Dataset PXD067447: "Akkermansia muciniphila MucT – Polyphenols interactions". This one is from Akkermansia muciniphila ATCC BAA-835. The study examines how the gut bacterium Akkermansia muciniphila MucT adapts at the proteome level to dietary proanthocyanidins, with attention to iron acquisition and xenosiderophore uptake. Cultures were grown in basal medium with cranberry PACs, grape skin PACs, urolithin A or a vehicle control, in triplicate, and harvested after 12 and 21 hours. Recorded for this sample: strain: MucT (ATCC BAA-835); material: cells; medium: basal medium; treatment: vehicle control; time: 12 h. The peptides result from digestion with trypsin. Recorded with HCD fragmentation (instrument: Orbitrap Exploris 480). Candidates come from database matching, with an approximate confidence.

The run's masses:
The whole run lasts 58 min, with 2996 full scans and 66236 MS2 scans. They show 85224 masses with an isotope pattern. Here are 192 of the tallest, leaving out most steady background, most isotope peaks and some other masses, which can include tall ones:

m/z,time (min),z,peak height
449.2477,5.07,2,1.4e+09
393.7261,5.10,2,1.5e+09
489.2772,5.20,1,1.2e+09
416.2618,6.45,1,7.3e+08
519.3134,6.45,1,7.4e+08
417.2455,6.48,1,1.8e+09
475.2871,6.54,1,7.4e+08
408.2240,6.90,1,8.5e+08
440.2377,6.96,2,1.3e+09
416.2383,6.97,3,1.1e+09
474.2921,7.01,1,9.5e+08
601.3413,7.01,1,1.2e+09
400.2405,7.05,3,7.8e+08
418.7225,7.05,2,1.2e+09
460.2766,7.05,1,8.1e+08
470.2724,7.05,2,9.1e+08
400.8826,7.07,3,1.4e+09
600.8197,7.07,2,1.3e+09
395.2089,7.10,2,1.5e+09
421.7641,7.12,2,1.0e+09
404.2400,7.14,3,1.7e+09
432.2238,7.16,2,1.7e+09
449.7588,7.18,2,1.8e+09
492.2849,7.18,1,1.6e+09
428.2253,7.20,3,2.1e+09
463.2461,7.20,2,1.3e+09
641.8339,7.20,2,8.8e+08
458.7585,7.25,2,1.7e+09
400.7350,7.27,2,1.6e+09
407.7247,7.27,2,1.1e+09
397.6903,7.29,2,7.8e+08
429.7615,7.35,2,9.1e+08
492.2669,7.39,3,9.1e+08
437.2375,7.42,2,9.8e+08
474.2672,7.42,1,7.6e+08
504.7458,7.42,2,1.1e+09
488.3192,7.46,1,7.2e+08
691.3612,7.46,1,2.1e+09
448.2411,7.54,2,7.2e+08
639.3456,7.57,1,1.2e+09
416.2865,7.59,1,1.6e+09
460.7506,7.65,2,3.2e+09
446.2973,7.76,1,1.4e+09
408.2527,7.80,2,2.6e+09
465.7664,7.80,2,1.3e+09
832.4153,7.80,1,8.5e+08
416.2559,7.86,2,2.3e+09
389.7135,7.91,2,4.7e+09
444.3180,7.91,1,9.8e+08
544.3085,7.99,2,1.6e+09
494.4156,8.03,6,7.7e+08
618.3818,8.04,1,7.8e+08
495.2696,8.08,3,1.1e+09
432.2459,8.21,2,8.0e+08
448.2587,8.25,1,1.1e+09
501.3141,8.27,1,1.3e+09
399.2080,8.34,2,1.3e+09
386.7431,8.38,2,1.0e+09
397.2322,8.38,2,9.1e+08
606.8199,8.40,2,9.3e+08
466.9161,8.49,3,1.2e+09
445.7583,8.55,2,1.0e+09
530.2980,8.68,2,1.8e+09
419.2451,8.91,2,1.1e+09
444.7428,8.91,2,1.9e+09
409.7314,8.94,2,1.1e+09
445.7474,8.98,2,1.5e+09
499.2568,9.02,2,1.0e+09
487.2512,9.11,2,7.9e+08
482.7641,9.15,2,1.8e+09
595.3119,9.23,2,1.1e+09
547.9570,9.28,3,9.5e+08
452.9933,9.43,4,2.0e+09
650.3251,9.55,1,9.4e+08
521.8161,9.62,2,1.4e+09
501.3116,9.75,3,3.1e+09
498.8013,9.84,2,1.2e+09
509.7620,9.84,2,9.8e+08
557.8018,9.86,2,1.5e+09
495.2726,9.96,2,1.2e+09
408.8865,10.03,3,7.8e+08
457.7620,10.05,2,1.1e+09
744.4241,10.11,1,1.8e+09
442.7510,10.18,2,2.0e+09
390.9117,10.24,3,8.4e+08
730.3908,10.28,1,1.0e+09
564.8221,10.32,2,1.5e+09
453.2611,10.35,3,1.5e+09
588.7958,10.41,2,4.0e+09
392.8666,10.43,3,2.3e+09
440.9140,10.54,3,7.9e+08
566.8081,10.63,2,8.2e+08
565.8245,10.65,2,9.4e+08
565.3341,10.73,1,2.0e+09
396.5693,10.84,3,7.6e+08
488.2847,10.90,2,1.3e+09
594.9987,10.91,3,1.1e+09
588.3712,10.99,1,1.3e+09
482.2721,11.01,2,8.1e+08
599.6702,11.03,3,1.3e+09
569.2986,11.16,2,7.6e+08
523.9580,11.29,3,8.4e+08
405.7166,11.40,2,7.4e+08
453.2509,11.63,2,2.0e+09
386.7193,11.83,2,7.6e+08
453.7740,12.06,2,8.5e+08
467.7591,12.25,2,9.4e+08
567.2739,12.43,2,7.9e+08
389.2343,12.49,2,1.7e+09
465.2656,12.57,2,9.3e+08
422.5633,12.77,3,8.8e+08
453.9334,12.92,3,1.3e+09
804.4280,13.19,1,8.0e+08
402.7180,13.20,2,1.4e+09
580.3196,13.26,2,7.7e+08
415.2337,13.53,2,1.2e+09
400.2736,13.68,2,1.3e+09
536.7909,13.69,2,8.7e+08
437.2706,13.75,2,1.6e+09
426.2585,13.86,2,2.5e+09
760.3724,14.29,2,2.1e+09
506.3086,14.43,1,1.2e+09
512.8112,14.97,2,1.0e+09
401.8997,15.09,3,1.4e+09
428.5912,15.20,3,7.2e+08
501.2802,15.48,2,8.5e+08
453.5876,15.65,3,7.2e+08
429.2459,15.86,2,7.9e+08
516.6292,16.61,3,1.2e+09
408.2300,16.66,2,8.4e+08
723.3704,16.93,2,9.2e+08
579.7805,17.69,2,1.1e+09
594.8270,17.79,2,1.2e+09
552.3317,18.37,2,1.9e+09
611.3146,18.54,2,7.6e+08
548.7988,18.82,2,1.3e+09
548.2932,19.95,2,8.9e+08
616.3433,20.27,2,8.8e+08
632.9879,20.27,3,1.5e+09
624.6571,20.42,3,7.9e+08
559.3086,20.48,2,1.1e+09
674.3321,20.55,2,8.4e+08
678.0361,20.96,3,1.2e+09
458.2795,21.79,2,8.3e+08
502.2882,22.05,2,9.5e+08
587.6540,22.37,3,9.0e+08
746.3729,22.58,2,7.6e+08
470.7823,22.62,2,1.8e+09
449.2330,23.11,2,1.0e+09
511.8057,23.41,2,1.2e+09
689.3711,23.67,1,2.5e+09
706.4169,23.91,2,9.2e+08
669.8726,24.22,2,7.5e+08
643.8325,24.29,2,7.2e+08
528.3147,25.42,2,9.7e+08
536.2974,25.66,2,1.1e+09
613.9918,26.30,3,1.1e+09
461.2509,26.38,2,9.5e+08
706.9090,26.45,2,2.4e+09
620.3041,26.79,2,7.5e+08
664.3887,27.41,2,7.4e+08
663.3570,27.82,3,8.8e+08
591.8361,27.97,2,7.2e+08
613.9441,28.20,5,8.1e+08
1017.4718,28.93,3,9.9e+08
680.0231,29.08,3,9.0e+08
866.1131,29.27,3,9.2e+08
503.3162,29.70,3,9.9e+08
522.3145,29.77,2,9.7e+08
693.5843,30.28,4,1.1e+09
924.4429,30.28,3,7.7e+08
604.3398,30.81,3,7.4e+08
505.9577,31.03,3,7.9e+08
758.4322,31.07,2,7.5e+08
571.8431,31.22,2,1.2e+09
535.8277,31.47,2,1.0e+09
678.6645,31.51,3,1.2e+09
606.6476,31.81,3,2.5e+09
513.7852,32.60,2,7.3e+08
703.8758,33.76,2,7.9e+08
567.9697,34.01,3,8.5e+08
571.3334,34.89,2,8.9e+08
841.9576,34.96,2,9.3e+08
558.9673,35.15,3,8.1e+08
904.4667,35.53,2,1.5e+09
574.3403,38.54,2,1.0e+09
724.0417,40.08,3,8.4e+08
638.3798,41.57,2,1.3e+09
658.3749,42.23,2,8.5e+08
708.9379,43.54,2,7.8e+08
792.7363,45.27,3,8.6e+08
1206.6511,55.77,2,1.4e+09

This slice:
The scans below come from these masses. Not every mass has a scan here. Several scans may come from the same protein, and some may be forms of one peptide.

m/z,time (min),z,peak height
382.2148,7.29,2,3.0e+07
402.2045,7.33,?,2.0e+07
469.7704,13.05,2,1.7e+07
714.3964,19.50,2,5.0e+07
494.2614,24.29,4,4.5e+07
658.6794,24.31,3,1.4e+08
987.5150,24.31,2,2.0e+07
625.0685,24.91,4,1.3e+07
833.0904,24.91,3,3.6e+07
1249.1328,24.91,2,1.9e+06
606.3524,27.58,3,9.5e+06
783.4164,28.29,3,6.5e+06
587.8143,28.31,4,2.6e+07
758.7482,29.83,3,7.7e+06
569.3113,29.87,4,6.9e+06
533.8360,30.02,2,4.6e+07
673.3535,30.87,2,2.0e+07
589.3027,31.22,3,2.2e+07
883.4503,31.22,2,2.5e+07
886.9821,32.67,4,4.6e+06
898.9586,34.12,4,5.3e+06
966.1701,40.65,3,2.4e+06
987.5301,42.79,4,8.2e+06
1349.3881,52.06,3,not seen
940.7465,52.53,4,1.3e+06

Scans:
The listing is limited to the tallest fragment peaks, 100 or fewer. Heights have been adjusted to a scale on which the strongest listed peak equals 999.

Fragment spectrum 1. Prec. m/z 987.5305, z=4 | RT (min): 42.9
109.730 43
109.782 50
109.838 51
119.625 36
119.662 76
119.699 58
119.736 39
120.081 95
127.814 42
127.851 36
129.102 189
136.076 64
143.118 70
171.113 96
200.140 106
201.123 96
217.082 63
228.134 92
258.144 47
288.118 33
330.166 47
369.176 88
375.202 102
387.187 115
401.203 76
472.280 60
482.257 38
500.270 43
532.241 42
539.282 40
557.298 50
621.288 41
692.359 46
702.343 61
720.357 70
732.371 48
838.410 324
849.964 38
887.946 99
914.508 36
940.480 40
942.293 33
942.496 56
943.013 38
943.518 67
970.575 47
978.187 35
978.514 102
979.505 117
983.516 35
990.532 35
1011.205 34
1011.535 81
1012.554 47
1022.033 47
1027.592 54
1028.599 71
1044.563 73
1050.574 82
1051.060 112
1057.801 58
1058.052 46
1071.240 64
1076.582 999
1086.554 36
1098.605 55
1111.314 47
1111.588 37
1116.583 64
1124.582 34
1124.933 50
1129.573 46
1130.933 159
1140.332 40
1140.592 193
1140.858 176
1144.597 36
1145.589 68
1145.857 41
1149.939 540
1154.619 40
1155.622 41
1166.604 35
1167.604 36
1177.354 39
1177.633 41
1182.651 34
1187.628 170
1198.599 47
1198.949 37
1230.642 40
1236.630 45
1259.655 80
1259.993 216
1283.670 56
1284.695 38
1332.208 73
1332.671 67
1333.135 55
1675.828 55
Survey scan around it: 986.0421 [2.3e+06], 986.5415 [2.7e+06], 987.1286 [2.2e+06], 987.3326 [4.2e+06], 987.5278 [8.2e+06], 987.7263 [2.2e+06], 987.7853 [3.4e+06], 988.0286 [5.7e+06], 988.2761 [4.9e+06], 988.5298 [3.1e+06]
Top hit: VASELGYPVVLRPAYTMGGTGGGIVYNVEELRQVVPR
Confidence: highly likely, 90%
Source protein: Carbamoyl phosphate synthase large chain (carB, B2UPH5)
Matched peaks: 136.076 = Imm-Y, 143.118 = a2, 171.113 = b2, 200.140 = internal-QV-CO, 217.082 = internal-SE, 228.134 = internal-QV, 258.144 = b3, 288.118 = internal-ASE, 330.166 = internal-SEL, 369.176 = b4-H2O, 387.187 = b4, 401.203 = internal-ASEL, 482.257 = b5-H2O, 500.270 = b5, 539.282 = b6-H2O, 557.298 = b6, 692.359 = a7, 702.343 = b7-H2O, 720.357 = b7, 849.964 = b16-H2O(2+), 914.508 = y16(2+), 940.480 = y26(3+), 943.013 = y17(2+), 943.518 = y17(2+)+i, 978.187 = y27(3+), 978.514 = y27(3+)+i, 1011.205 = y28(3+), 1011.535 = y28(3+)+i, 1022.033 = y19(2+), 1050.574 = y20(2+), 1076.582 = y30(3+), 1130.933 = y31(3+), 1149.939 = y32(3+), 1166.604 = y22(2+), 1187.628 = y33(3+), 1230.642 = y34(3+), 1259.655 = y35(3+), 1259.993 = y35(3+)+i, 1283.670 = y24(2+), 1332.208 = y25(2+)

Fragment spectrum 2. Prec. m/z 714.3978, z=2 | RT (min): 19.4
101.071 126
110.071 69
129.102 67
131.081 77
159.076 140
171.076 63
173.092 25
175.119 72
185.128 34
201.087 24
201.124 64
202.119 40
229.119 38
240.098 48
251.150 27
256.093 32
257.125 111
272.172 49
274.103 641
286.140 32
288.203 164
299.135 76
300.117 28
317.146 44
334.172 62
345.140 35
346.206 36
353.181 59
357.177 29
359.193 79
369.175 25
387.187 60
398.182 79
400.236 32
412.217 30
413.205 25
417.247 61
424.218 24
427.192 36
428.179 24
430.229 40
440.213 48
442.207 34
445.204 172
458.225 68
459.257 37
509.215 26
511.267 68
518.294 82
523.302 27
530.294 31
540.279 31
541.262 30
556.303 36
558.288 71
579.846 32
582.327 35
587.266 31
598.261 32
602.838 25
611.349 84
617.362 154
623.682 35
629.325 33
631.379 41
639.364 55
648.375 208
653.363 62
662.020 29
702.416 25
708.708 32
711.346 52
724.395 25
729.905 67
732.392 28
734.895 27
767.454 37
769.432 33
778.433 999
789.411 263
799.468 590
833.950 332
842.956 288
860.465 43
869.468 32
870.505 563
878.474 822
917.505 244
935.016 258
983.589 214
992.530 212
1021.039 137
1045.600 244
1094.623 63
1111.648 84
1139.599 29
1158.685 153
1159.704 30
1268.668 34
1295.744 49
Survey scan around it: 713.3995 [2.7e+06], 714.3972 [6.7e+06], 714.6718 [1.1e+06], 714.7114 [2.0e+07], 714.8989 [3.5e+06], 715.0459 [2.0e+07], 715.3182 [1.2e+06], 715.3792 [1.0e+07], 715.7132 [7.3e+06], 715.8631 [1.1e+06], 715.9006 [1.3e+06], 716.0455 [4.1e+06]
Top hit: STQQIAPALTAQAK
Confidence: almost certain, 99%
Source protein: Uncharacterized protein (Amuc_1599, B2ULN2)
Matched peaks: 101.071 = Imm-Q, 129.102 = y1-H2O, 171.076 = b2-H2O, 201.124 = y2-NH3, 299.135 = b3-H2O, 300.117 = b3-NH3, 317.146 = b3, 346.206 = y3, 400.236 = y8(2+), 417.247 = y4, 427.192 = b4-H2O, 428.179 = b4-NH3, 445.204 = b4, 518.294 = y5, 530.294 = a5, 540.279 = b5-H2O, 541.262 = b5-NH3, 558.288 = b5, 582.327 = internal-PALTAQ, 611.349 = y12-H2O(2+), 629.325 = b6, 631.379 = y6, 702.416 = y7, 799.468 = y8, 870.505 = y9, 983.589 = y10, 1094.623 = y11-NH3, 1111.648 = y11
Probable co-eluting peptide: TGDLAEPYHLKKGDTVEIR, 3+, precursor 714.71. Ions: 159.076 = b2, 175.119 = y1, 274.103 = b3, 288.203 = y2, 387.187 = b4, 458.225 = b5, 587.266 = b6, 617.362 = y5, 732.392 = y6, 789.411 = y7, 917.505 = y8, 1045.600 = y9, 1158.685 = y10, 1295.744 = y11

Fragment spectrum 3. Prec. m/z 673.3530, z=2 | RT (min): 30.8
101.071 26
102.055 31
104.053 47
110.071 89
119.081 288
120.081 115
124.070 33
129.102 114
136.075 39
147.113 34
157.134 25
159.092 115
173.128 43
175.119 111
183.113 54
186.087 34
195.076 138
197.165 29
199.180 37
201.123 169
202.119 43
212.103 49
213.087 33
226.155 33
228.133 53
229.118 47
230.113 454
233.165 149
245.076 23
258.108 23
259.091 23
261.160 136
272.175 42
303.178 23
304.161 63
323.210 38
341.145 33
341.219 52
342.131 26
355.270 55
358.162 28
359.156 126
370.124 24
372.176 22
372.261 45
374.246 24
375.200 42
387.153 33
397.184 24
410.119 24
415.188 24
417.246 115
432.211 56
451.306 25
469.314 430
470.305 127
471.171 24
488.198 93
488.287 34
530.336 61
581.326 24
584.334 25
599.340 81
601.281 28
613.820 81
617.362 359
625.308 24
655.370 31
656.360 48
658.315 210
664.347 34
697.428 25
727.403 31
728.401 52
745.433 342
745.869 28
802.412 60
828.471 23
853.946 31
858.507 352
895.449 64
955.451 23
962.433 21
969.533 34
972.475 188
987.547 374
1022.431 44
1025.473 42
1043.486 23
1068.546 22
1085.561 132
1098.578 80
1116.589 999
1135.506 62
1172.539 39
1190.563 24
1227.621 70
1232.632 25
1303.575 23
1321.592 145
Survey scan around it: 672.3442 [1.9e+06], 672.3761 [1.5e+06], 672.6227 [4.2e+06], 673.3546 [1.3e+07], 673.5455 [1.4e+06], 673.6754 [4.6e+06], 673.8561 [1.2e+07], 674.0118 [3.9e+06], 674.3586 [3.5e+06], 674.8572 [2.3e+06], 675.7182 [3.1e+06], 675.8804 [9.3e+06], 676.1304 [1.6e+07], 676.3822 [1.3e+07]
Top hit: TQEELQSLLER
Confidence: almost certain, 99%
Source protein: Uncharacterized protein (Amuc_1599, B2ULN2)
Matched peaks: 101.071 = Imm-Q, 102.055 = Imm-E, 173.128 = internal-SL-CO, 175.119 = y1, 183.113 = internal-SL-H2O, 201.123 = internal-SL, 202.119 = a2, 212.103 = b2-H2O, 213.087 = b2-NH3, 230.113 = b2, 258.108 = internal-QE, 259.091 = internal-EE, 304.161 = y2, 341.145 = b3-H2O, 342.131 = b3-NH3, 359.156 = b3, 372.176 = internal-EEL, 387.153 = internal-QEE, 417.246 = y3, 471.171 = b4-NH3, 488.198 = b4, 601.281 = b5, 613.820 = y10-H2O(2+), 617.362 = y5, 664.347 = precursor-H2O(2+), 727.403 = y6-H2O, 728.401 = y6-NH3, 858.507 = y7, 969.533 = y8-H2O, 987.547 = y8, 1098.578 = y9-H2O, 1116.589 = y9, 1227.621 = y10-NH3

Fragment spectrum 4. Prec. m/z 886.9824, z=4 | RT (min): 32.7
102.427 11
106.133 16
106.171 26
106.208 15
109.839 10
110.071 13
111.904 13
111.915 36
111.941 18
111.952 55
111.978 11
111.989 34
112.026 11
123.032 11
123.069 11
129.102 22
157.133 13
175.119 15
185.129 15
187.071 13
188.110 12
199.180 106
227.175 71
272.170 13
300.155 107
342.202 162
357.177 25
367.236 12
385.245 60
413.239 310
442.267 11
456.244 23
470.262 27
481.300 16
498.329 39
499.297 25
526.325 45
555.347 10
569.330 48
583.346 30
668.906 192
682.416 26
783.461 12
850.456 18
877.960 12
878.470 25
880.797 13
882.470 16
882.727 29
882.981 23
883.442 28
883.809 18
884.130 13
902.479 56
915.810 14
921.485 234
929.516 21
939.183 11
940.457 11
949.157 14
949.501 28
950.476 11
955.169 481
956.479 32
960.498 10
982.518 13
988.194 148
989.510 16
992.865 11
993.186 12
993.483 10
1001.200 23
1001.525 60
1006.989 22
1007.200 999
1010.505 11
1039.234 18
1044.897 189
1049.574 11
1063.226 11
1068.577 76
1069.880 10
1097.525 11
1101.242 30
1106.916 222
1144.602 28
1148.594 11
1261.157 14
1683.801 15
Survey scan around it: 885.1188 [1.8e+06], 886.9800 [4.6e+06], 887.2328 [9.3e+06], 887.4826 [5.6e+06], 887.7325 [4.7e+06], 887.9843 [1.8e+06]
Top hit: ILDAIGVTGGTNVQFAHNREDNRIIVIEINPR
Confidence: highly likely, 90%
Source protein: Carbamoyl phosphate synthase large chain (carB, B2UPH5)
Matched peaks: 110.071 = Imm-H, 157.133 = internal-AI-CO, 175.119 = y1, 185.129 = internal-AI, 187.071 = internal-DA, 199.180 = a2, 227.175 = b2, 272.170 = y2, 300.155 = internal-LDA, 342.202 = b3, 357.177 = internal-EIN, 385.245 = a4, 413.239 = b4, 470.262 = internal-IEIN, 498.329 = a5, 499.297 = y4, 526.325 = b5, 555.347 = a6, 583.346 = b6, 668.906 = y11(2+), 682.416 = b7, 783.461 = b8, 882.470 = precursor-H2O(4+), 882.727 = precursor-NH3(4+), 882.981 = precursor-NH3(4+)+i, 902.479 = b25(3+), 921.485 = y24(3+), 955.169 = y25(3+), 988.194 = y26(3+), 1007.200 = y27(3+), 1044.897 = y28(3+), 1068.577 = y29(3+), 1106.916 = y30(3+), 1144.602 = y31(3+)

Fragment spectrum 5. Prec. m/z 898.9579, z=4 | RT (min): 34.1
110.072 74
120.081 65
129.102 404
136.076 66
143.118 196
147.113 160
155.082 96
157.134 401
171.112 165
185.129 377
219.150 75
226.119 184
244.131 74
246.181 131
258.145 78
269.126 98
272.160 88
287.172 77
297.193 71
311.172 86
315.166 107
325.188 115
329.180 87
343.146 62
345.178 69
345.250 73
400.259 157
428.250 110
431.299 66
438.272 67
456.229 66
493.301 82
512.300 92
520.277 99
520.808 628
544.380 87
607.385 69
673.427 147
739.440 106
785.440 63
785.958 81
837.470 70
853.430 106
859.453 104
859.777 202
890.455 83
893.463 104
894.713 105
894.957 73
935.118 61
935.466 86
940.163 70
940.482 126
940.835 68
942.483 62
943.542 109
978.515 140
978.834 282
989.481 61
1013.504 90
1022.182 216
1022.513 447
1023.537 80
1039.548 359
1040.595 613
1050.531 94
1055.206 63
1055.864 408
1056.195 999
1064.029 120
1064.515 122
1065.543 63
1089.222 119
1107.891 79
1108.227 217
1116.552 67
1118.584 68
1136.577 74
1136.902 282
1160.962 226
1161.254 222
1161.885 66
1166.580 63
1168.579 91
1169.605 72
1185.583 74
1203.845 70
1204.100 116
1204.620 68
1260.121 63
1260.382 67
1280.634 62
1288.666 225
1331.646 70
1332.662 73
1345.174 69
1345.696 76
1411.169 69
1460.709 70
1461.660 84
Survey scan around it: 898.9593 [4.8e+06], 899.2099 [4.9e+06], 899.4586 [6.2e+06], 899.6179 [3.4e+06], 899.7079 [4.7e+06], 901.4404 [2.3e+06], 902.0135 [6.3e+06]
Top hit: LASGVTMDELPYWRKGSLEKYEPYGDYVVVK
Confidence: almost certain, 99%
Source protein: Carbamoyl phosphate synthase large chain (carB, B2UPH5)
Matched peaks: 129.102 = y1-H2O, 136.076 = Imm-Y, 147.113 = y1, 157.134 = a2, 185.129 = b2, 226.119 = internal-SGV-H2O, 244.131 = internal-SGV, 246.181 = y2, 258.145 = internal-GVT, 272.160 = b3, 311.172 = b4-H2O, 315.166 = internal-ASGV, 329.180 = b4, 345.178 = internal-SGVT, 345.250 = y3, 400.259 = a5, 428.250 = b5, 520.277 = y9(2+), 607.385 = y5, 859.453 = y21(3+), 894.713 = precursor-NH3(4+), 894.957 = y15(2+), 940.163 = y23(3+), 942.483 = y8, 978.515 = y24(3+), 1022.182 = y25(3+), 1022.513 = y9-NH3, 1039.548 = y9, 1055.864 = y26(3+), 1056.195 = y26(3+)+i, 1107.891 = y28(3+), 1108.227 = y28(3+)+i, 1116.552 = b29(3+), 1136.902 = y29(3+), 1168.579 = y10, 1204.100 = b21-H2O(2+), 1204.620 = b21-NH3(2+), 1288.666 = y21(2+), 1331.646 = y11

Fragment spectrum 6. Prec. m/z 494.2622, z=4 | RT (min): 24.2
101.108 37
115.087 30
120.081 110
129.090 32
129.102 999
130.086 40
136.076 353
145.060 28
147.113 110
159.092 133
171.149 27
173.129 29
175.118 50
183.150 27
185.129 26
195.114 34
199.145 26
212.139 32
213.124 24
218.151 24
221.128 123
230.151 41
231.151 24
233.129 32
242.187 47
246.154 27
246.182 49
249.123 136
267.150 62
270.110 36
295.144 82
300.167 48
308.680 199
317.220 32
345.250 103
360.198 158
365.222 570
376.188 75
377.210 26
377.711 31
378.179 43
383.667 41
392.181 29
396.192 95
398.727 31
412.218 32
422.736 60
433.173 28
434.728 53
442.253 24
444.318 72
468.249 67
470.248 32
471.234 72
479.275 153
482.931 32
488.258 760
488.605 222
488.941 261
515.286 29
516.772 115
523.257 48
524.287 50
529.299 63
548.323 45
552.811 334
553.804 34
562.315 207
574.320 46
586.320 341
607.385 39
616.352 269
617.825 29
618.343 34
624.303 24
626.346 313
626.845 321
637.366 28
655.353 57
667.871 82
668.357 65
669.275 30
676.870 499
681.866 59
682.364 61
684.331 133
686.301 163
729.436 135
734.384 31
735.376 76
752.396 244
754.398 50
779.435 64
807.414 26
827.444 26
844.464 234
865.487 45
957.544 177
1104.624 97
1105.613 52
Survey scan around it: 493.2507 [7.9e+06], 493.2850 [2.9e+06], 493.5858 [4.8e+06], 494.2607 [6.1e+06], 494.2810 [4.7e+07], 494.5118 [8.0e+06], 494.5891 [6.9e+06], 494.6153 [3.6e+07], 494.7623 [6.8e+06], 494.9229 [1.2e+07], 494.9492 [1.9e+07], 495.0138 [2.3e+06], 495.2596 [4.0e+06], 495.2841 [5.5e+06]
Compared with scan 5, this peptide measures about 1618.78 Da lighter. Recurring here: scan 5's y1, y2, y3 and y5.
Top hit: KGSLEKYEPYGDYVVVK
Confidence: highly likely, 90%
Source protein: Carbamoyl phosphate synthase large chain (carB, B2UPH5)
Matched peaks: 101.108 = a1, 129.102 = y1-H2O, 130.086 = y1-NH3, 136.076 = Imm-Y, 147.113 = y1, 173.129 = y3(2+), 246.182 = y2, 345.250 = y3, 444.318 = y4, 468.249 = b8(2+), 515.286 = b5, 516.772 = b9(2+), 607.385 = y5, 626.346 = b6-NH3, 684.331 = b12(2+), 779.435 = y7
Probable co-eluting peptide: KTFFLDLKQNAR, 3+, precursor 494.28. Ions: 175.118 = y1, 230.151 = b2, 360.198 = y3, 488.258 = y4, 524.287 = b4, 616.352 = y5, 729.436 = y6, 752.396 = b6, 844.464 = y7, 865.487 = b7, 1104.624 = y9

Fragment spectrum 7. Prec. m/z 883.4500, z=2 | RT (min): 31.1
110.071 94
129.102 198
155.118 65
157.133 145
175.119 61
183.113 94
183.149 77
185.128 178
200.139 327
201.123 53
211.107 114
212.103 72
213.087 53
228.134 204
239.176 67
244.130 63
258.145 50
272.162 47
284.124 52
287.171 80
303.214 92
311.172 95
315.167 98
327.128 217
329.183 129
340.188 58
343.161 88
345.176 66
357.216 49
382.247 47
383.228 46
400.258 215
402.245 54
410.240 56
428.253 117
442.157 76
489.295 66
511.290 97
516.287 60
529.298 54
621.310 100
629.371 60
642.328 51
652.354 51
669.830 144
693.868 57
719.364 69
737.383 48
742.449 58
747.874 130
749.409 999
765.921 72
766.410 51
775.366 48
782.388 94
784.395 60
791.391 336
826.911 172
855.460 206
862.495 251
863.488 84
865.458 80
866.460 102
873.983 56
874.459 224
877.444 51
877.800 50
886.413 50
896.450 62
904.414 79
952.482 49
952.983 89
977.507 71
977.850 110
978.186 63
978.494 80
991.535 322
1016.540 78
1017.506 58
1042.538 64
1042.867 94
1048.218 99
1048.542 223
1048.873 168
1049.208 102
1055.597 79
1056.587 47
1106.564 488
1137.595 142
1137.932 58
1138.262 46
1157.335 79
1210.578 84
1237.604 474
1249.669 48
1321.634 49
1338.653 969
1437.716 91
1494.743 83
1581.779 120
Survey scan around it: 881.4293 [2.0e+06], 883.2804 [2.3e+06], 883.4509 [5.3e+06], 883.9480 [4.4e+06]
Against scan 5, this peptide measures about 1826.92 Da lighter. Recurring here: that scan's b2, b3, b4 and b5.
Top hit: LASGVTMDELPYWRK
Confidence: almost certain, 99%
Source protein: Carbamoyl phosphate synthase large chain (carB, B2UPH5)
Matched peaks: 129.102 = y1-H2O, 157.133 = a2, 183.113 = internal-VT-H2O, 185.128 = b2, 201.123 = internal-VT, 244.130 = internal-SGV, 258.145 = internal-GVT, 272.162 = b3, 303.214 = y2, 311.172 = b4-H2O, 315.167 = internal-ASGV, 329.183 = b4, 340.188 = internal-ELP, 345.176 = internal-SGVT, 400.258 = a5, 410.240 = b5-H2O, 428.253 = b5, 489.295 = y3, 511.290 = b6-H2O, 529.298 = b6, 642.328 = b7-H2O, 652.354 = y4, 669.830 = y10(2+), 719.364 = y11(2+), 747.874 = y12(2+), 749.409 = y5, 775.366 = b8, 782.388 = y13-H2O(2+), 791.391 = y13(2+), 826.911 = y14(2+), 862.495 = y6, 904.414 = b9, 991.535 = y7, 1106.564 = y8, 1237.604 = y9, 1321.634 = y10-NH3, 1338.653 = y10, 1437.716 = y11, 1494.743 = y12, 1581.779 = y13

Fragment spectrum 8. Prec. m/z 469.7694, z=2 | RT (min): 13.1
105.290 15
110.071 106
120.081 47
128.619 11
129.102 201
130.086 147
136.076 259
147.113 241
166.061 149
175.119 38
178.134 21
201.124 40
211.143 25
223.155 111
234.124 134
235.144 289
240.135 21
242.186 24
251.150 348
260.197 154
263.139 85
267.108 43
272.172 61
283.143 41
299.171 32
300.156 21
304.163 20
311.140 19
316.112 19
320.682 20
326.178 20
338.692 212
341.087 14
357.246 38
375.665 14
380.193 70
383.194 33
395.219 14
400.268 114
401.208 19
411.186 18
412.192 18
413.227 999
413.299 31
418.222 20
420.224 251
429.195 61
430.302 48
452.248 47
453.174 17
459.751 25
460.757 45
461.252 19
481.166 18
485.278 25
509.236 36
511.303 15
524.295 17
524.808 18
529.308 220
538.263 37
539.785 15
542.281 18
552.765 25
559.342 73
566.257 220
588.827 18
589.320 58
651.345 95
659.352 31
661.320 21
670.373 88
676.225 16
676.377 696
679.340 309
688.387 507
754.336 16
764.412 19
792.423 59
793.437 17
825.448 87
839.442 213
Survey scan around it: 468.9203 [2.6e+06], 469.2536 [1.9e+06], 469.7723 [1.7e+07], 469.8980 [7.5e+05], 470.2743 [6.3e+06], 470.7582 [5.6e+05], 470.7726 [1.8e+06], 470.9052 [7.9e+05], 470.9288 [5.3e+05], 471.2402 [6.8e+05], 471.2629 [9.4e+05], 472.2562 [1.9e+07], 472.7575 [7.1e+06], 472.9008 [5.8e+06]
Top hit: LHEEGILK
Confidence: almost certain, 99%
Source protein: Carbamoyl phosphate synthase large chain (carB, B2UPH5)
Matched peaks: 110.071 = Imm-H, 129.102 = y1-H2O, 130.086 = y1-NH3, 147.113 = y1, 223.155 = a2, 242.186 = y2-H2O, 251.150 = b2, 260.197 = y2, 267.108 = internal-HE, 300.156 = internal-EGI, 316.112 = internal-EEG, 380.193 = b3, 413.227 = y7(2+), 429.195 = internal-EEGI, 430.302 = y4, 453.174 = internal-HEEG, 461.252 = precursor-NH3(2+), 509.236 = b4, 538.263 = a5, 559.342 = y5, 566.257 = b5, 651.345 = a6, 670.373 = y6-H2O, 679.340 = b6, 688.387 = y6, 792.423 = b7, 825.448 = y7
Probable co-eluting peptide: VYFEKPR, 2+, precursor 469.76. Ions: 175.119 = y1, 263.139 = b2, 272.172 = y2, 400.268 = y3, 529.308 = y4, 676.377 = y5, 839.442 = y6

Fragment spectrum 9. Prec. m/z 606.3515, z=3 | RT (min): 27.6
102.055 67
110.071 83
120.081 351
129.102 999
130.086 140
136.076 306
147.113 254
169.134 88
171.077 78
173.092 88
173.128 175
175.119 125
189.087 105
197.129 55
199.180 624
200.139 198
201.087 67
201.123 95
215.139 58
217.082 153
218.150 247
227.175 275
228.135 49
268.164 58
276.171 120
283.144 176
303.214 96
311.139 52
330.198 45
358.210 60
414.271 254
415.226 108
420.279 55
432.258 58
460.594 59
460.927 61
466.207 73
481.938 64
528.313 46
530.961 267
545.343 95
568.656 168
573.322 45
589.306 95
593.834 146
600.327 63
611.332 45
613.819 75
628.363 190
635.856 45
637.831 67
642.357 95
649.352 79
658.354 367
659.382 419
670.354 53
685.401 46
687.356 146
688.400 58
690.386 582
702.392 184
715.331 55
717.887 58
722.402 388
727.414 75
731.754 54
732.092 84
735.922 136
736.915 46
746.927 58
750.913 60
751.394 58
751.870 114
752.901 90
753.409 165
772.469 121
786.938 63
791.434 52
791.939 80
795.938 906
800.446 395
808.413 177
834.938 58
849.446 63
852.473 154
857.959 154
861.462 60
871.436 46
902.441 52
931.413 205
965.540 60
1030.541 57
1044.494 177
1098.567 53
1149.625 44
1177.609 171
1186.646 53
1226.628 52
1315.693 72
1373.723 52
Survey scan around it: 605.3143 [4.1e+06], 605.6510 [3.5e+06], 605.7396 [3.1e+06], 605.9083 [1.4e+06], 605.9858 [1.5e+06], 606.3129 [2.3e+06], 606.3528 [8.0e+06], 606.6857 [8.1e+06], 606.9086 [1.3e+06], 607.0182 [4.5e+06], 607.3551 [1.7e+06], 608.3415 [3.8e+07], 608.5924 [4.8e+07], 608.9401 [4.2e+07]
Top hit: IIFKETMDRIGVPVAK
Confidence: almost certain, 99%
Source protein: Carbamoyl phosphate synthase large chain (carB, B2UPH5)
Matched peaks: 102.055 = Imm-E, 120.081 = Imm-F, 129.102 = y1-H2O, 130.086 = y1-NH3, 147.113 = y1, 199.180 = a2, 200.139 = y2-H2O, 201.123 = y2-NH3, 218.150 = y2, 227.175 = b2, 268.164 = internal-PVA, 358.210 = b6-NH3(2+), 414.271 = y4, 420.279 = y8(2+), 481.938 = y13(3+), 530.961 = y14(3+), 568.656 = y15(3+), 593.834 = y11(2+), 649.352 = y12-H2O(2+), 658.354 = y12(2+), 702.392 = b12(2+), 722.402 = y13(2+), 750.913 = b13(2+), 786.938 = y14-H2O(2+), 791.434 = b14-H2O(2+), 791.939 = b14-NH3(2+), 795.938 = y14(2+), 800.446 = b14(2+), 852.473 = y15(2+), 1186.646 = y11, 1315.693 = y12

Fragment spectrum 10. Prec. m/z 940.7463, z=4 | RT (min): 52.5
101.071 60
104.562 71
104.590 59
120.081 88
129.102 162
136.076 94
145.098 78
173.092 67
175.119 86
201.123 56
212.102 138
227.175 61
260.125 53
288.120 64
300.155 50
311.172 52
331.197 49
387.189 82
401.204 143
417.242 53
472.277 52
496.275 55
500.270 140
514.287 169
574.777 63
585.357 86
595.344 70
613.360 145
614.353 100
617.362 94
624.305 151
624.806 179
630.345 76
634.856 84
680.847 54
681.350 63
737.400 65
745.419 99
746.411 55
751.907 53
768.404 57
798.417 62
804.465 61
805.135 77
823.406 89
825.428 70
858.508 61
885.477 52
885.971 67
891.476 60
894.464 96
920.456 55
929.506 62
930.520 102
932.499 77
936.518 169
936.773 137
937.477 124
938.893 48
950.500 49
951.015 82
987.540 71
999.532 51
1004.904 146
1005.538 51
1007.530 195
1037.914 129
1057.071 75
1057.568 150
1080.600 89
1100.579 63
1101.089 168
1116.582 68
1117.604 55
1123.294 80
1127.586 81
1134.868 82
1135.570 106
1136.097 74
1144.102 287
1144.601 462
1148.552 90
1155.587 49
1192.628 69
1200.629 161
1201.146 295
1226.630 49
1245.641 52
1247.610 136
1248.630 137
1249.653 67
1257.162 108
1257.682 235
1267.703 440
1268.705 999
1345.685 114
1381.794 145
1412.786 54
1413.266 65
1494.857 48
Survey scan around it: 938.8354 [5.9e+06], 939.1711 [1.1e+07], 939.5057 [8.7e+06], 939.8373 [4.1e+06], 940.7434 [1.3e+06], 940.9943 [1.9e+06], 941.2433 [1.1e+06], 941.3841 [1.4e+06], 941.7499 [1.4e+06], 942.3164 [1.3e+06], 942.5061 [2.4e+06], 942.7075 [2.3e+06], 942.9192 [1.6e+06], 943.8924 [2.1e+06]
Relative to scan 3, this peptide measures about 2414.26 Da heavier. Shared peaks include scan 3's y1, y3, y5, y7, y8 and y9.
Top hit: TASYGPFVNPNVLLSSVNLQNAKTQEELQSLLER
Confidence: almost certain, 99%
Source protein: Uncharacterized protein (Amuc_1599, B2ULN2)
Matched peaks: 101.071 = Imm-Q, 120.081 = Imm-F, 136.076 = Imm-Y, 145.098 = a2, 173.092 = b2, 175.119 = y1, 260.125 = b3, 311.172 = internal-VNP, 417.242 = y3, 617.362 = y5, 737.400 = y12(2+), 745.419 = y6, 823.406 = b8, 858.508 = y7, 950.500 = y16(2+), 987.540 = y8, 1007.530 = y17(2+), 1057.071 = y18(2+), 1057.568 = y18(2+)+i, 1100.579 = y19(2+), 1116.582 = y9, 1135.570 = y20-NH3(2+), 1144.102 = y20(2+), 1144.601 = y20(2+)+i, 1148.552 = b11, 1200.629 = y21(2+), 1226.630 = y10-H2O, 1247.610 = b12, 1249.653 = b24-H2O(2+), 1257.162 = y22(2+), 1345.685 = y11

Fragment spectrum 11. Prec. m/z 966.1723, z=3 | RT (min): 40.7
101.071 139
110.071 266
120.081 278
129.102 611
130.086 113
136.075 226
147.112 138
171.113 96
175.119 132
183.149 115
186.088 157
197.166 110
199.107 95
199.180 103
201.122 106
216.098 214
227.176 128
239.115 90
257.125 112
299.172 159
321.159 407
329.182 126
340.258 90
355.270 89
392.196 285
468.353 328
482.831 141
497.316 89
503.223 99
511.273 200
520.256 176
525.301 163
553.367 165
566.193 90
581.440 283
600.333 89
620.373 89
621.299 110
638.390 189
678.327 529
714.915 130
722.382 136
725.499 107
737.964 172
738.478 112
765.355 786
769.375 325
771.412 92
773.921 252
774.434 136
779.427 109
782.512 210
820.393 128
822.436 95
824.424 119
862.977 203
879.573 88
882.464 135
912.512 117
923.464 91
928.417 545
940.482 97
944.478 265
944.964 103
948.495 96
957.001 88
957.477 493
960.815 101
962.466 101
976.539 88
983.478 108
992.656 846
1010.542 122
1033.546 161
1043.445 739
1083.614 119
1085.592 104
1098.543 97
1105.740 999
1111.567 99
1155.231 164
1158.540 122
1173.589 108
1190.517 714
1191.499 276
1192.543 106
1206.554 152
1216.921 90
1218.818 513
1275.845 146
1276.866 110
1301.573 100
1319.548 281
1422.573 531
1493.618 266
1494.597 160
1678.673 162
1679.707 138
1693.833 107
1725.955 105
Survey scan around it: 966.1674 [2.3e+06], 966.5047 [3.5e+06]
Top hit: KILIIGSGPIIIGQACEFDYSGTQAC[+71.0371]K
Confidence: highly likely, 90%
Source protein: Carbamoyl phosphate synthase large chain (carB, B2UPH5)
Matched peaks: 101.071 = Imm-Q, 120.081 = Imm-F, 129.102 = y1-H2O, 130.086 = y1-NH3, 136.075 = Imm-Y, 147.112 = y1, 171.113 = internal-IG, 186.088 = internal-GQ, 199.180 = internal-IL-CO, 227.176 = internal-IL, 257.125 = internal-GQA, 299.172 = internal-IGQ, 321.159 = y2, 340.258 = internal-ILI, 355.270 = b3, 392.196 = y3, 468.353 = b4, 503.223 = y4-NH3, 520.256 = y4, 553.367 = b11(2+), 581.440 = b5, 621.299 = y5, 678.327 = y6, 725.499 = b7, 737.964 = b15(2+), 765.355 = y7, 782.512 = b8, 879.573 = b9, 928.417 = y8, 976.539 = b19-NH3(2+), 992.656 = b10, 1043.445 = y9, 1105.740 = b11, 1158.540 = y22(2+), 1190.517 = y10, 1206.554 = y23-NH3(2+), 1218.818 = b12, 1275.845 = b13, 1319.548 = y11, 1422.573 = y12, 1493.618 = y13, 1678.673 = y15

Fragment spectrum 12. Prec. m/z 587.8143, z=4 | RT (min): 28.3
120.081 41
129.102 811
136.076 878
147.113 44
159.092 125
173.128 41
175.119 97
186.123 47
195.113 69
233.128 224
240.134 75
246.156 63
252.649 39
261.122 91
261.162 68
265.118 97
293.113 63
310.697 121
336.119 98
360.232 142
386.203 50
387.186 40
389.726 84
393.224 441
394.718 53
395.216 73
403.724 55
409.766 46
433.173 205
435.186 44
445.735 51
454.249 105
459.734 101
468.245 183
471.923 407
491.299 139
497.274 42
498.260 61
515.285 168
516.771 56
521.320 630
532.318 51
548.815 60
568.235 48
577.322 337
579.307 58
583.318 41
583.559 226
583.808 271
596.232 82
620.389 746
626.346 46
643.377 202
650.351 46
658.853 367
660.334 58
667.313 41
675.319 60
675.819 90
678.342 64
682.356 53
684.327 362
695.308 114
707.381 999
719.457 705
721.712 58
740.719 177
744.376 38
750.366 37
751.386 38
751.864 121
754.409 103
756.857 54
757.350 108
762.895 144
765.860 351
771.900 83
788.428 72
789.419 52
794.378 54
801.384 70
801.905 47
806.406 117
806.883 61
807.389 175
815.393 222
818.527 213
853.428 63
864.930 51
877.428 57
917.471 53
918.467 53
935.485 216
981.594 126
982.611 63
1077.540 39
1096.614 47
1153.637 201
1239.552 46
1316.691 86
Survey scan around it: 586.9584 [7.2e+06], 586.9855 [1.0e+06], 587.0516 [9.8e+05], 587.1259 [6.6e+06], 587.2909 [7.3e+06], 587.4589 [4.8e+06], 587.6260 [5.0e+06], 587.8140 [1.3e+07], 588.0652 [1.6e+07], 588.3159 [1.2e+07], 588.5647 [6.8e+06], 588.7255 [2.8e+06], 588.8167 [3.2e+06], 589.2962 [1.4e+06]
Against scan 6, the neutral mass is about 374.21 Da heavier. The peaks in common include scan 6's b5, b8(2+), b9(2+) and b12(2+). Moved by the same mass, divided by the ion's charge: scan 6's y1 to 521.320 (y4 here), y2 to 620.389 (y5 here), y3 to 719.457 (y6 here), y3(2+) to 360.232 (y6(2+) here), y4 to 818.527 (y7 here).
Top hit: KGSLEKYEPYGDYVVVKFAR
Confidence: almost certain, 99%
Source protein: Carbamoyl phosphate synthase large chain (carB, B2UPH5)
Matched peaks: 120.081 = Imm-F, 136.076 = Imm-Y, 175.119 = y1, 186.123 = b2, 233.128 = internal-PY-CO, 246.156 = y2, 252.649 = y4-NH3(2+), 261.122 = internal-PY, 261.162 = y4(2+), 265.118 = internal-YE-CO, 293.113 = internal-YE, 310.697 = y5(2+), 336.119 = internal-YGD, 360.232 = y6(2+), 387.186 = internal-GSLE, 393.224 = y3, 394.718 = b7-H2O(2+), 403.724 = b7(2+), 409.766 = y7(2+), 433.173 = internal-PYGD, 435.186 = internal-GDYV, 459.734 = b8-NH3(2+), 468.245 = b8(2+), 471.923 = y12(3+), 491.299 = y8(2+), 497.274 = b5-H2O, 498.260 = b5-NH3, 515.285 = b5, 516.771 = b9(2+), 521.320 = y4, 548.815 = y9(2+), 577.322 = y10(2+), 583.559 = precursor-NH3(4+), 583.808 = precursor-NH3(4+)+i, 596.232 = internal-PYGDY, 620.389 = y5, 626.346 = b6-NH3, 643.377 = b6, 658.853 = y11(2+), 675.319 = b12-H2O(2+), 675.819 = b12-NH3(2+), 684.327 = b12(2+), 695.308 = internal-PYGDYV, 707.381 = y12(2+), 719.457 = y6, 721.712 = y18(3+), 740.719 = y19(3+), 756.857 = b13-H2O(2+), 757.350 = b13-NH3(2+), 762.895 = y13-H2O(2+), 765.860 = b13(2+), 771.900 = y13(2+), 788.428 = b7-H2O, 789.419 = b7-NH3, 806.883 = b14-NH3(2+), 815.393 = b14(2+), 818.527 = y7, 853.428 = y14(2+), 864.930 = b15(2+), 917.471 = y15(2+), 935.485 = b8, 981.594 = y8, 1096.614 = y9, 1153.637 = y10, 1316.691 = y11

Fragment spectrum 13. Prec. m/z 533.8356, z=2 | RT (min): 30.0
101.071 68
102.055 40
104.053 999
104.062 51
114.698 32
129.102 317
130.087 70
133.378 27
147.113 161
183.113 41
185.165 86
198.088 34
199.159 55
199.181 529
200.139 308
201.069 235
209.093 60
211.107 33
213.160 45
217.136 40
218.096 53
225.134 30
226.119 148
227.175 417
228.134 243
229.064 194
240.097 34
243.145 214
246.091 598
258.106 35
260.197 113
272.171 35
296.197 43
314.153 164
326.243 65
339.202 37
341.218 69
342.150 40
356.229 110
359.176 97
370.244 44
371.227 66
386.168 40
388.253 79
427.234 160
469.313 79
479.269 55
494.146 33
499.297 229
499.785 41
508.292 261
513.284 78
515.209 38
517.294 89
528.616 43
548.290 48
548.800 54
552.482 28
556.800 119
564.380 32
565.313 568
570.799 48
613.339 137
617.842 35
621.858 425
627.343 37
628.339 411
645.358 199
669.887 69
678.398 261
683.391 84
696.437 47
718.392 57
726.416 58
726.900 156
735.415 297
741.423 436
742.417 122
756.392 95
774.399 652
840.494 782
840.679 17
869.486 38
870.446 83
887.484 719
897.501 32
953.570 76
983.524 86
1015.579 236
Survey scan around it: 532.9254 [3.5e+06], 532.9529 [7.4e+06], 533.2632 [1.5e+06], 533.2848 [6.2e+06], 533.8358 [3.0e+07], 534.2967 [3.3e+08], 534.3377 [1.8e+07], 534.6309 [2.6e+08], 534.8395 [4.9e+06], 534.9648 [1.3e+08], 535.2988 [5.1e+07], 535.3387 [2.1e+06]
Compared with scan 4, the neutral mass is about 2478.24 Da lighter. Recurring here: scan 4's b2, y2 and y4.
Top hit: IIVIEINPR
Confidence: almost certain, 99%
Source protein: Carbamoyl phosphate synthase large chain (carB, B2UPH5)
Matched peaks: 102.055 = Imm-E, 199.181 = a2, 227.175 = b2, 272.171 = y2, 326.243 = b3, 499.297 = y4, 628.339 = y5, 741.423 = y6, 840.494 = y7, 953.570 = y8
Probable co-eluting peptide: MNIINKIEQEQLK, 3+, precursor 534.30. Ions: 147.113 = y1, 246.091 = b2, 260.197 = y2, 359.176 = b3, 388.253 = y3, 517.294 = y4, 645.358 = y5, 774.399 = y6, 887.484 = y7, 1015.579 = y8

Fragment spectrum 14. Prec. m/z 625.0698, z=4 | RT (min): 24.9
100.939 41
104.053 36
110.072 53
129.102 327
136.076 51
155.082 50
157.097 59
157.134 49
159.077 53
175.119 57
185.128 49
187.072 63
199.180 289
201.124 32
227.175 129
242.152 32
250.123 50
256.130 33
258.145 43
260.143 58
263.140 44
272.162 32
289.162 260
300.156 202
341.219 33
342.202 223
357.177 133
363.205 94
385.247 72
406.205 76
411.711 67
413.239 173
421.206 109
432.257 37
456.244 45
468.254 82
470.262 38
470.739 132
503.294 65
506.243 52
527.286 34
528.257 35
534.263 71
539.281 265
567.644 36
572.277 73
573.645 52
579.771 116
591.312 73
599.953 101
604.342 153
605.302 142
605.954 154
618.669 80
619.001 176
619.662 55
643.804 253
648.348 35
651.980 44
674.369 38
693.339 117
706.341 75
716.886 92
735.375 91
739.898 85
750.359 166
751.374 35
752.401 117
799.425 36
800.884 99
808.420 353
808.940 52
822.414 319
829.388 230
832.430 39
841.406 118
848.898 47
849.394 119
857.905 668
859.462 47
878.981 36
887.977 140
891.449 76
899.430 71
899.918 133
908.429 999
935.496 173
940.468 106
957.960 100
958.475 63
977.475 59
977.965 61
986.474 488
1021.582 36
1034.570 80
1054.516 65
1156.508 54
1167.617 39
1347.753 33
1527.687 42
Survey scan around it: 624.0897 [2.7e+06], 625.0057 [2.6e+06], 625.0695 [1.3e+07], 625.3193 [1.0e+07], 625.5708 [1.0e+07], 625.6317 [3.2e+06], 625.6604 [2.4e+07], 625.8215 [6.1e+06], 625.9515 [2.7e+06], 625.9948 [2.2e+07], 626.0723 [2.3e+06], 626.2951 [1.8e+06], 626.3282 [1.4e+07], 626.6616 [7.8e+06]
Against scan 4, the neutral mass is about 1047.65 Da lighter. Shared peaks include that scan's b2, b3, b4 and y1. Shifted by that mass, divided by the ion's charge: scan 4's y24(3+) to 572.277 (y15(3+) here), y25(3+) to 605.954 (y16(3+) here).
Top hit: ILDAIGVTGGTNVQFAHNREDNR
Confidence: almost certain, 99%
Source protein: Carbamoyl phosphate synthase large chain (carB, B2UPH5)
Matched peaks: 110.072 = Imm-H, 129.102 = internal-GV-CO, 157.097 = internal-GV, 157.134 = internal-AI-CO, 159.077 = internal-TG, 175.119 = y1, 185.128 = internal-AI, 187.072 = internal-DA, 199.180 = a2, 201.124 = internal-VT, 227.175 = b2, 242.152 = internal-AIG, 258.145 = internal-GVT, 289.162 = y2, 300.156 = internal-LDA, 341.219 = internal-AIGV, 342.202 = b3, 357.177 = internal-DAIG, 385.247 = a4, 413.239 = b4, 506.243 = y8(2+), 534.263 = y13(3+), 572.277 = y15(3+), 579.771 = y9(2+), 605.954 = y16(3+), 643.804 = y10(2+), 693.339 = y11(2+), 750.359 = y12(2+), 800.884 = y13(2+), 829.388 = y14(2+), 848.898 = y15-H2O(2+), 849.394 = y15-NH3(2+), 857.905 = y15(2+), 899.430 = y16-H2O(2+), 899.918 = y16-NH3(2+), 908.429 = y16(2+), 957.960 = y17(2+), 977.475 = y18-H2O(2+), 977.965 = y18-NH3(2+), 986.474 = y18(2+)
Probable co-eluting peptide: MKHMEAIVLSMTAKER, 3+, precursor 625.66. Ions: 260.143 = b2, 432.257 = y3, 503.294 = y4, 604.342 = y5, 822.414 = y7, 841.406 = b7, 935.496 = y8, 1034.570 = y9

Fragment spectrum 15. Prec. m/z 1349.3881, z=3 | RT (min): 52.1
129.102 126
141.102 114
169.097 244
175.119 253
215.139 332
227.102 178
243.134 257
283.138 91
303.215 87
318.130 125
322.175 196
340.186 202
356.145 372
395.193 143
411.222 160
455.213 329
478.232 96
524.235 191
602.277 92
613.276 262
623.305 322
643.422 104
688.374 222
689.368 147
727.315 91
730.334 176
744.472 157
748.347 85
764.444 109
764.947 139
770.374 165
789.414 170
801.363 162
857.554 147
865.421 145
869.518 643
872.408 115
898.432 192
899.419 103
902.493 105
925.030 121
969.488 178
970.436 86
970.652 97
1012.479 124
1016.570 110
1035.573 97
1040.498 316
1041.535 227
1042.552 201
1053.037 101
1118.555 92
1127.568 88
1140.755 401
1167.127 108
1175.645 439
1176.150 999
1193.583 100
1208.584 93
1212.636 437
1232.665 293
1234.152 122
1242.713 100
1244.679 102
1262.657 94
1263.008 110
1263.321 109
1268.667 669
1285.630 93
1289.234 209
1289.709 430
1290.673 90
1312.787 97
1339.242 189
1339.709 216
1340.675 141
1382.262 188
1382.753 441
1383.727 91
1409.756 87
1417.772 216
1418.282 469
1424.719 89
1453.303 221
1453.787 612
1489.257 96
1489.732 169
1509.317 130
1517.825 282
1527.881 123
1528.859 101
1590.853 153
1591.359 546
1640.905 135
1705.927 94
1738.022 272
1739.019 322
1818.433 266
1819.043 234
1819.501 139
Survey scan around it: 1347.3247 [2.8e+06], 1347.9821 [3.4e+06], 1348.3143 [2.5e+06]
Top hit: ELPAPEEVFQAASVIN[+0.9840]PGQMAQPINTGDGILLTQLVKR
Confidence: about even, 60%
Other candidates: ELPAPEEVFQAASVINPGQ[+0.9840]MAQPINTGDGILLTQLVKR (less likely, 15%); ELPAPEEVFQAASVINPGQMAQ[+0.9840]PINTGDGILLTQLVKR (less likely, 15%)
The doubt is over which residue is modified.
Source protein: Uncharacterized protein (Amuc_1599, B2ULN2)
Matched peaks, assuming the first: 141.102 = internal-PA-CO, 169.097 = internal-PA, 175.119 = y1, 215.139 = a2, 227.102 = internal-PE, 243.134 = b2, 283.138 = internal-PGQ, 303.215 = y2, 322.175 = b3-H2O, 340.186 = b3, 356.145 = internal-PEE, 395.193 = internal-PAPE, 411.222 = b4, 455.213 = internal-PEEV, 524.235 = internal-PAPEE, 602.277 = internal-PEEVF, 613.276 = internal-PGQMAQ, 623.305 = internal-PAPEEV, 643.422 = y5, 744.472 = y6, 748.347 = b7-H2O, 764.444 = y14(2+), 764.947 = y14(2+)+i, 857.554 = y7, 865.421 = b8, 869.518 = y16(2+), 925.030 = y17-NH3(2+), 970.652 = y8, 1012.479 = b9, 1140.755 = y10, 1167.127 = y22-NH3(2+), 1175.645 = y22(2+), 1176.150 = y22(2+)+i, 1193.583 = b11-H2O, 1268.667 = y36(3+), 1289.709 = y24(2+), 1312.787 = y12, 1339.242 = y25(2+), 1382.753 = y26(2+), 1409.756 = y27-NH3(2+), 1418.282 = y27(2+), 1453.787 = y28(2+), 1509.317 = y29-NH3(2+), 1517.825 = y29(2+), 1527.881 = y14, 1591.359 = y30(2+), 1640.905 = y31(2+), 1738.022 = y16, 1739.019 = y16+i, 1818.433 = y34(2+)

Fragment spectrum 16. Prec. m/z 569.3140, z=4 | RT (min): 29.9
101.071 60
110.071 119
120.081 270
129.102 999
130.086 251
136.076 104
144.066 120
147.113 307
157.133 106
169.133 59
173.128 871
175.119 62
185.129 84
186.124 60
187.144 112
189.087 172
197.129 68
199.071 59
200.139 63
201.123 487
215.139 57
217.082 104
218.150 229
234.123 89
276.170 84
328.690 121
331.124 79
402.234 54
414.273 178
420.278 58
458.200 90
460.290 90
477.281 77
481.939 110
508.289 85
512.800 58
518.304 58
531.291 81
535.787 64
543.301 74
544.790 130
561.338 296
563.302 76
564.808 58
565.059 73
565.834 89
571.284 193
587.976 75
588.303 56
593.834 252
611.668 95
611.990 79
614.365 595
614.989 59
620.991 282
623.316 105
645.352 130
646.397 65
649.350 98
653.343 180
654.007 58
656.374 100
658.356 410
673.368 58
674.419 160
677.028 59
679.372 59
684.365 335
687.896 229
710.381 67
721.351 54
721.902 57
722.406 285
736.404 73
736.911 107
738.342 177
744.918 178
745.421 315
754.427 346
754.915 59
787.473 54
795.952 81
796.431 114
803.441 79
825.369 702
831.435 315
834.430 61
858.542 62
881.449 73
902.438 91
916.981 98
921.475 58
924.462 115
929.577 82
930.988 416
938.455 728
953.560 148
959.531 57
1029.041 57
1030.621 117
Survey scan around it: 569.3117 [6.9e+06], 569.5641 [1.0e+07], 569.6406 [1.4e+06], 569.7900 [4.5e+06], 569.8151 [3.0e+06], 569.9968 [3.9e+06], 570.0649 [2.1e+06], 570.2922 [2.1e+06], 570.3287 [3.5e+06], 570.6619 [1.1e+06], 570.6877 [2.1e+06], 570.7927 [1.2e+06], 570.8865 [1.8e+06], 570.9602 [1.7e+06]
Relative to scan 9, this peptide measures about 457.19 Da heavier. The peaks in common include scan 9's y1, y2, y4, y8(2+), y11(2+), y12(2+), y13(2+) and y13(3+). Moved by the same mass, divided by the ion's charge: scan 9's b2 to 684.365 (b6 here), b12(2+) to 930.988 (b16(2+) here), b14(2+) to 1029.041 (b18(2+) here).
Top hit: GEDRIIFKETMDRIGVPVAK
Confidence: almost certain, 99%
Source protein: Carbamoyl phosphate synthase large chain (carB, B2UPH5)
Matched peaks: 120.081 = Imm-F, 129.102 = y1-H2O, 130.086 = y1-NH3, 147.113 = y1, 200.139 = y2-H2O, 201.123 = y2-NH3, 218.150 = y2, 414.273 = y4, 420.278 = y8(2+), 458.200 = b4, 481.939 = y13(3+), 535.787 = b9-H2O(2+), 544.790 = b9(2+), 564.808 = precursor-H2O(4+), 565.059 = precursor-NH3(4+), 571.284 = b5, 587.976 = b15(3+), 593.834 = y11(2+), 620.991 = b16(3+), 649.350 = y12-H2O(2+), 653.343 = b17(3+), 656.374 = a6, 658.356 = y12(2+), 684.365 = b6, 722.406 = y13(2+), 803.441 = a7, 831.435 = b7, 881.449 = b15(2+), 930.988 = b16(2+), 959.531 = b8, 1029.041 = b18(2+)

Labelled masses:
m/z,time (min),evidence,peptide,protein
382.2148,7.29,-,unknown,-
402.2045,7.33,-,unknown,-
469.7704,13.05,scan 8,LHEEGILK,carB
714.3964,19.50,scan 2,STQQIAPALTAQAK,Uncharacterized protein (B2ULN2)
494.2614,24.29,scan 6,KGSLEKYEPYGDYVVVK,carB
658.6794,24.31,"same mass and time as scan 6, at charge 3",KGSLEKYEPYGDYVVVK,carB
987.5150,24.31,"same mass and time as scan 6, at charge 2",KGSLEKYEPYGDYVVVK,carB
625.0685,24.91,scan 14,ILDAIGVTGGTNVQFAHNREDNR,carB
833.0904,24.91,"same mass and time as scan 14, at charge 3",ILDAIGVTGGTNVQFAHNREDNR,carB
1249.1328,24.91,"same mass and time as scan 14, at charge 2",ILDAIGVTGGTNVQFAHNREDNR,carB
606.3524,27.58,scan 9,IIFKETMDRIGVPVAK,carB
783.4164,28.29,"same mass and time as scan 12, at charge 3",KGSLEKYEPYGDYVVVKFAR,carB
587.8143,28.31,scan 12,KGSLEKYEPYGDYVVVKFAR,carB
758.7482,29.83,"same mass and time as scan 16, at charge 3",GEDRIIFKETMDRIGVPVAK,carB
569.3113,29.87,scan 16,GEDRIIFKETMDRIGVPVAK,carB
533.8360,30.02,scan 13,IIVIEINPR,carB
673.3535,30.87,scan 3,TQEELQSLLER,Uncharacterized protein (B2ULN2)
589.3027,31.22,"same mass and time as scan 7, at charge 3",LASGVTMDELPYWRK,carB
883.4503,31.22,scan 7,LASGVTMDELPYWRK,carB
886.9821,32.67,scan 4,ILDAIGVTGGTNVQFAHNREDNRIIVIEINPR,carB
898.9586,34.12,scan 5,LASGVTMDELPYWRKGSLEKYEPYGDYVVVK,carB
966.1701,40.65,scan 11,KILIIGSGPIIIGQACEFDYSGTQAC[+71.0371]K,carB
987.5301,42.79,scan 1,VASELGYPVVLRPAYTMGGTGGGIVYNVEELRQVVPR,carB
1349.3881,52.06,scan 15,ELPAPEEVFQAASVIN[+0.9840]PGQMAQPINTGDGILLTQLVKR (site uncertain),Uncharacterized protein (B2ULN2)
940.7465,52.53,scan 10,TASYGPFVNPNVLLSSVNLQNAKTQEELQSLLER,Uncharacterized protein (B2ULN2)

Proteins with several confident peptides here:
- Scans 1, 4, 5, 6, 7, 8, 9, 11, 12, 13, 14 and 16: 12 peptides of Carbamoyl phosphate synthase large chain (carB, B2UPH5). These scans cover residues 9-35, 102-109, 126-145, 158-194, 271-302 and 325-358 of its 1064 residues.
- Scans 2, 3, 10 and 15: 4 peptides of Uncharacterized protein (Amuc_1599, B2ULN2). These scans cover residues 458-491, 502-539 and 551-564 of its 591 residues.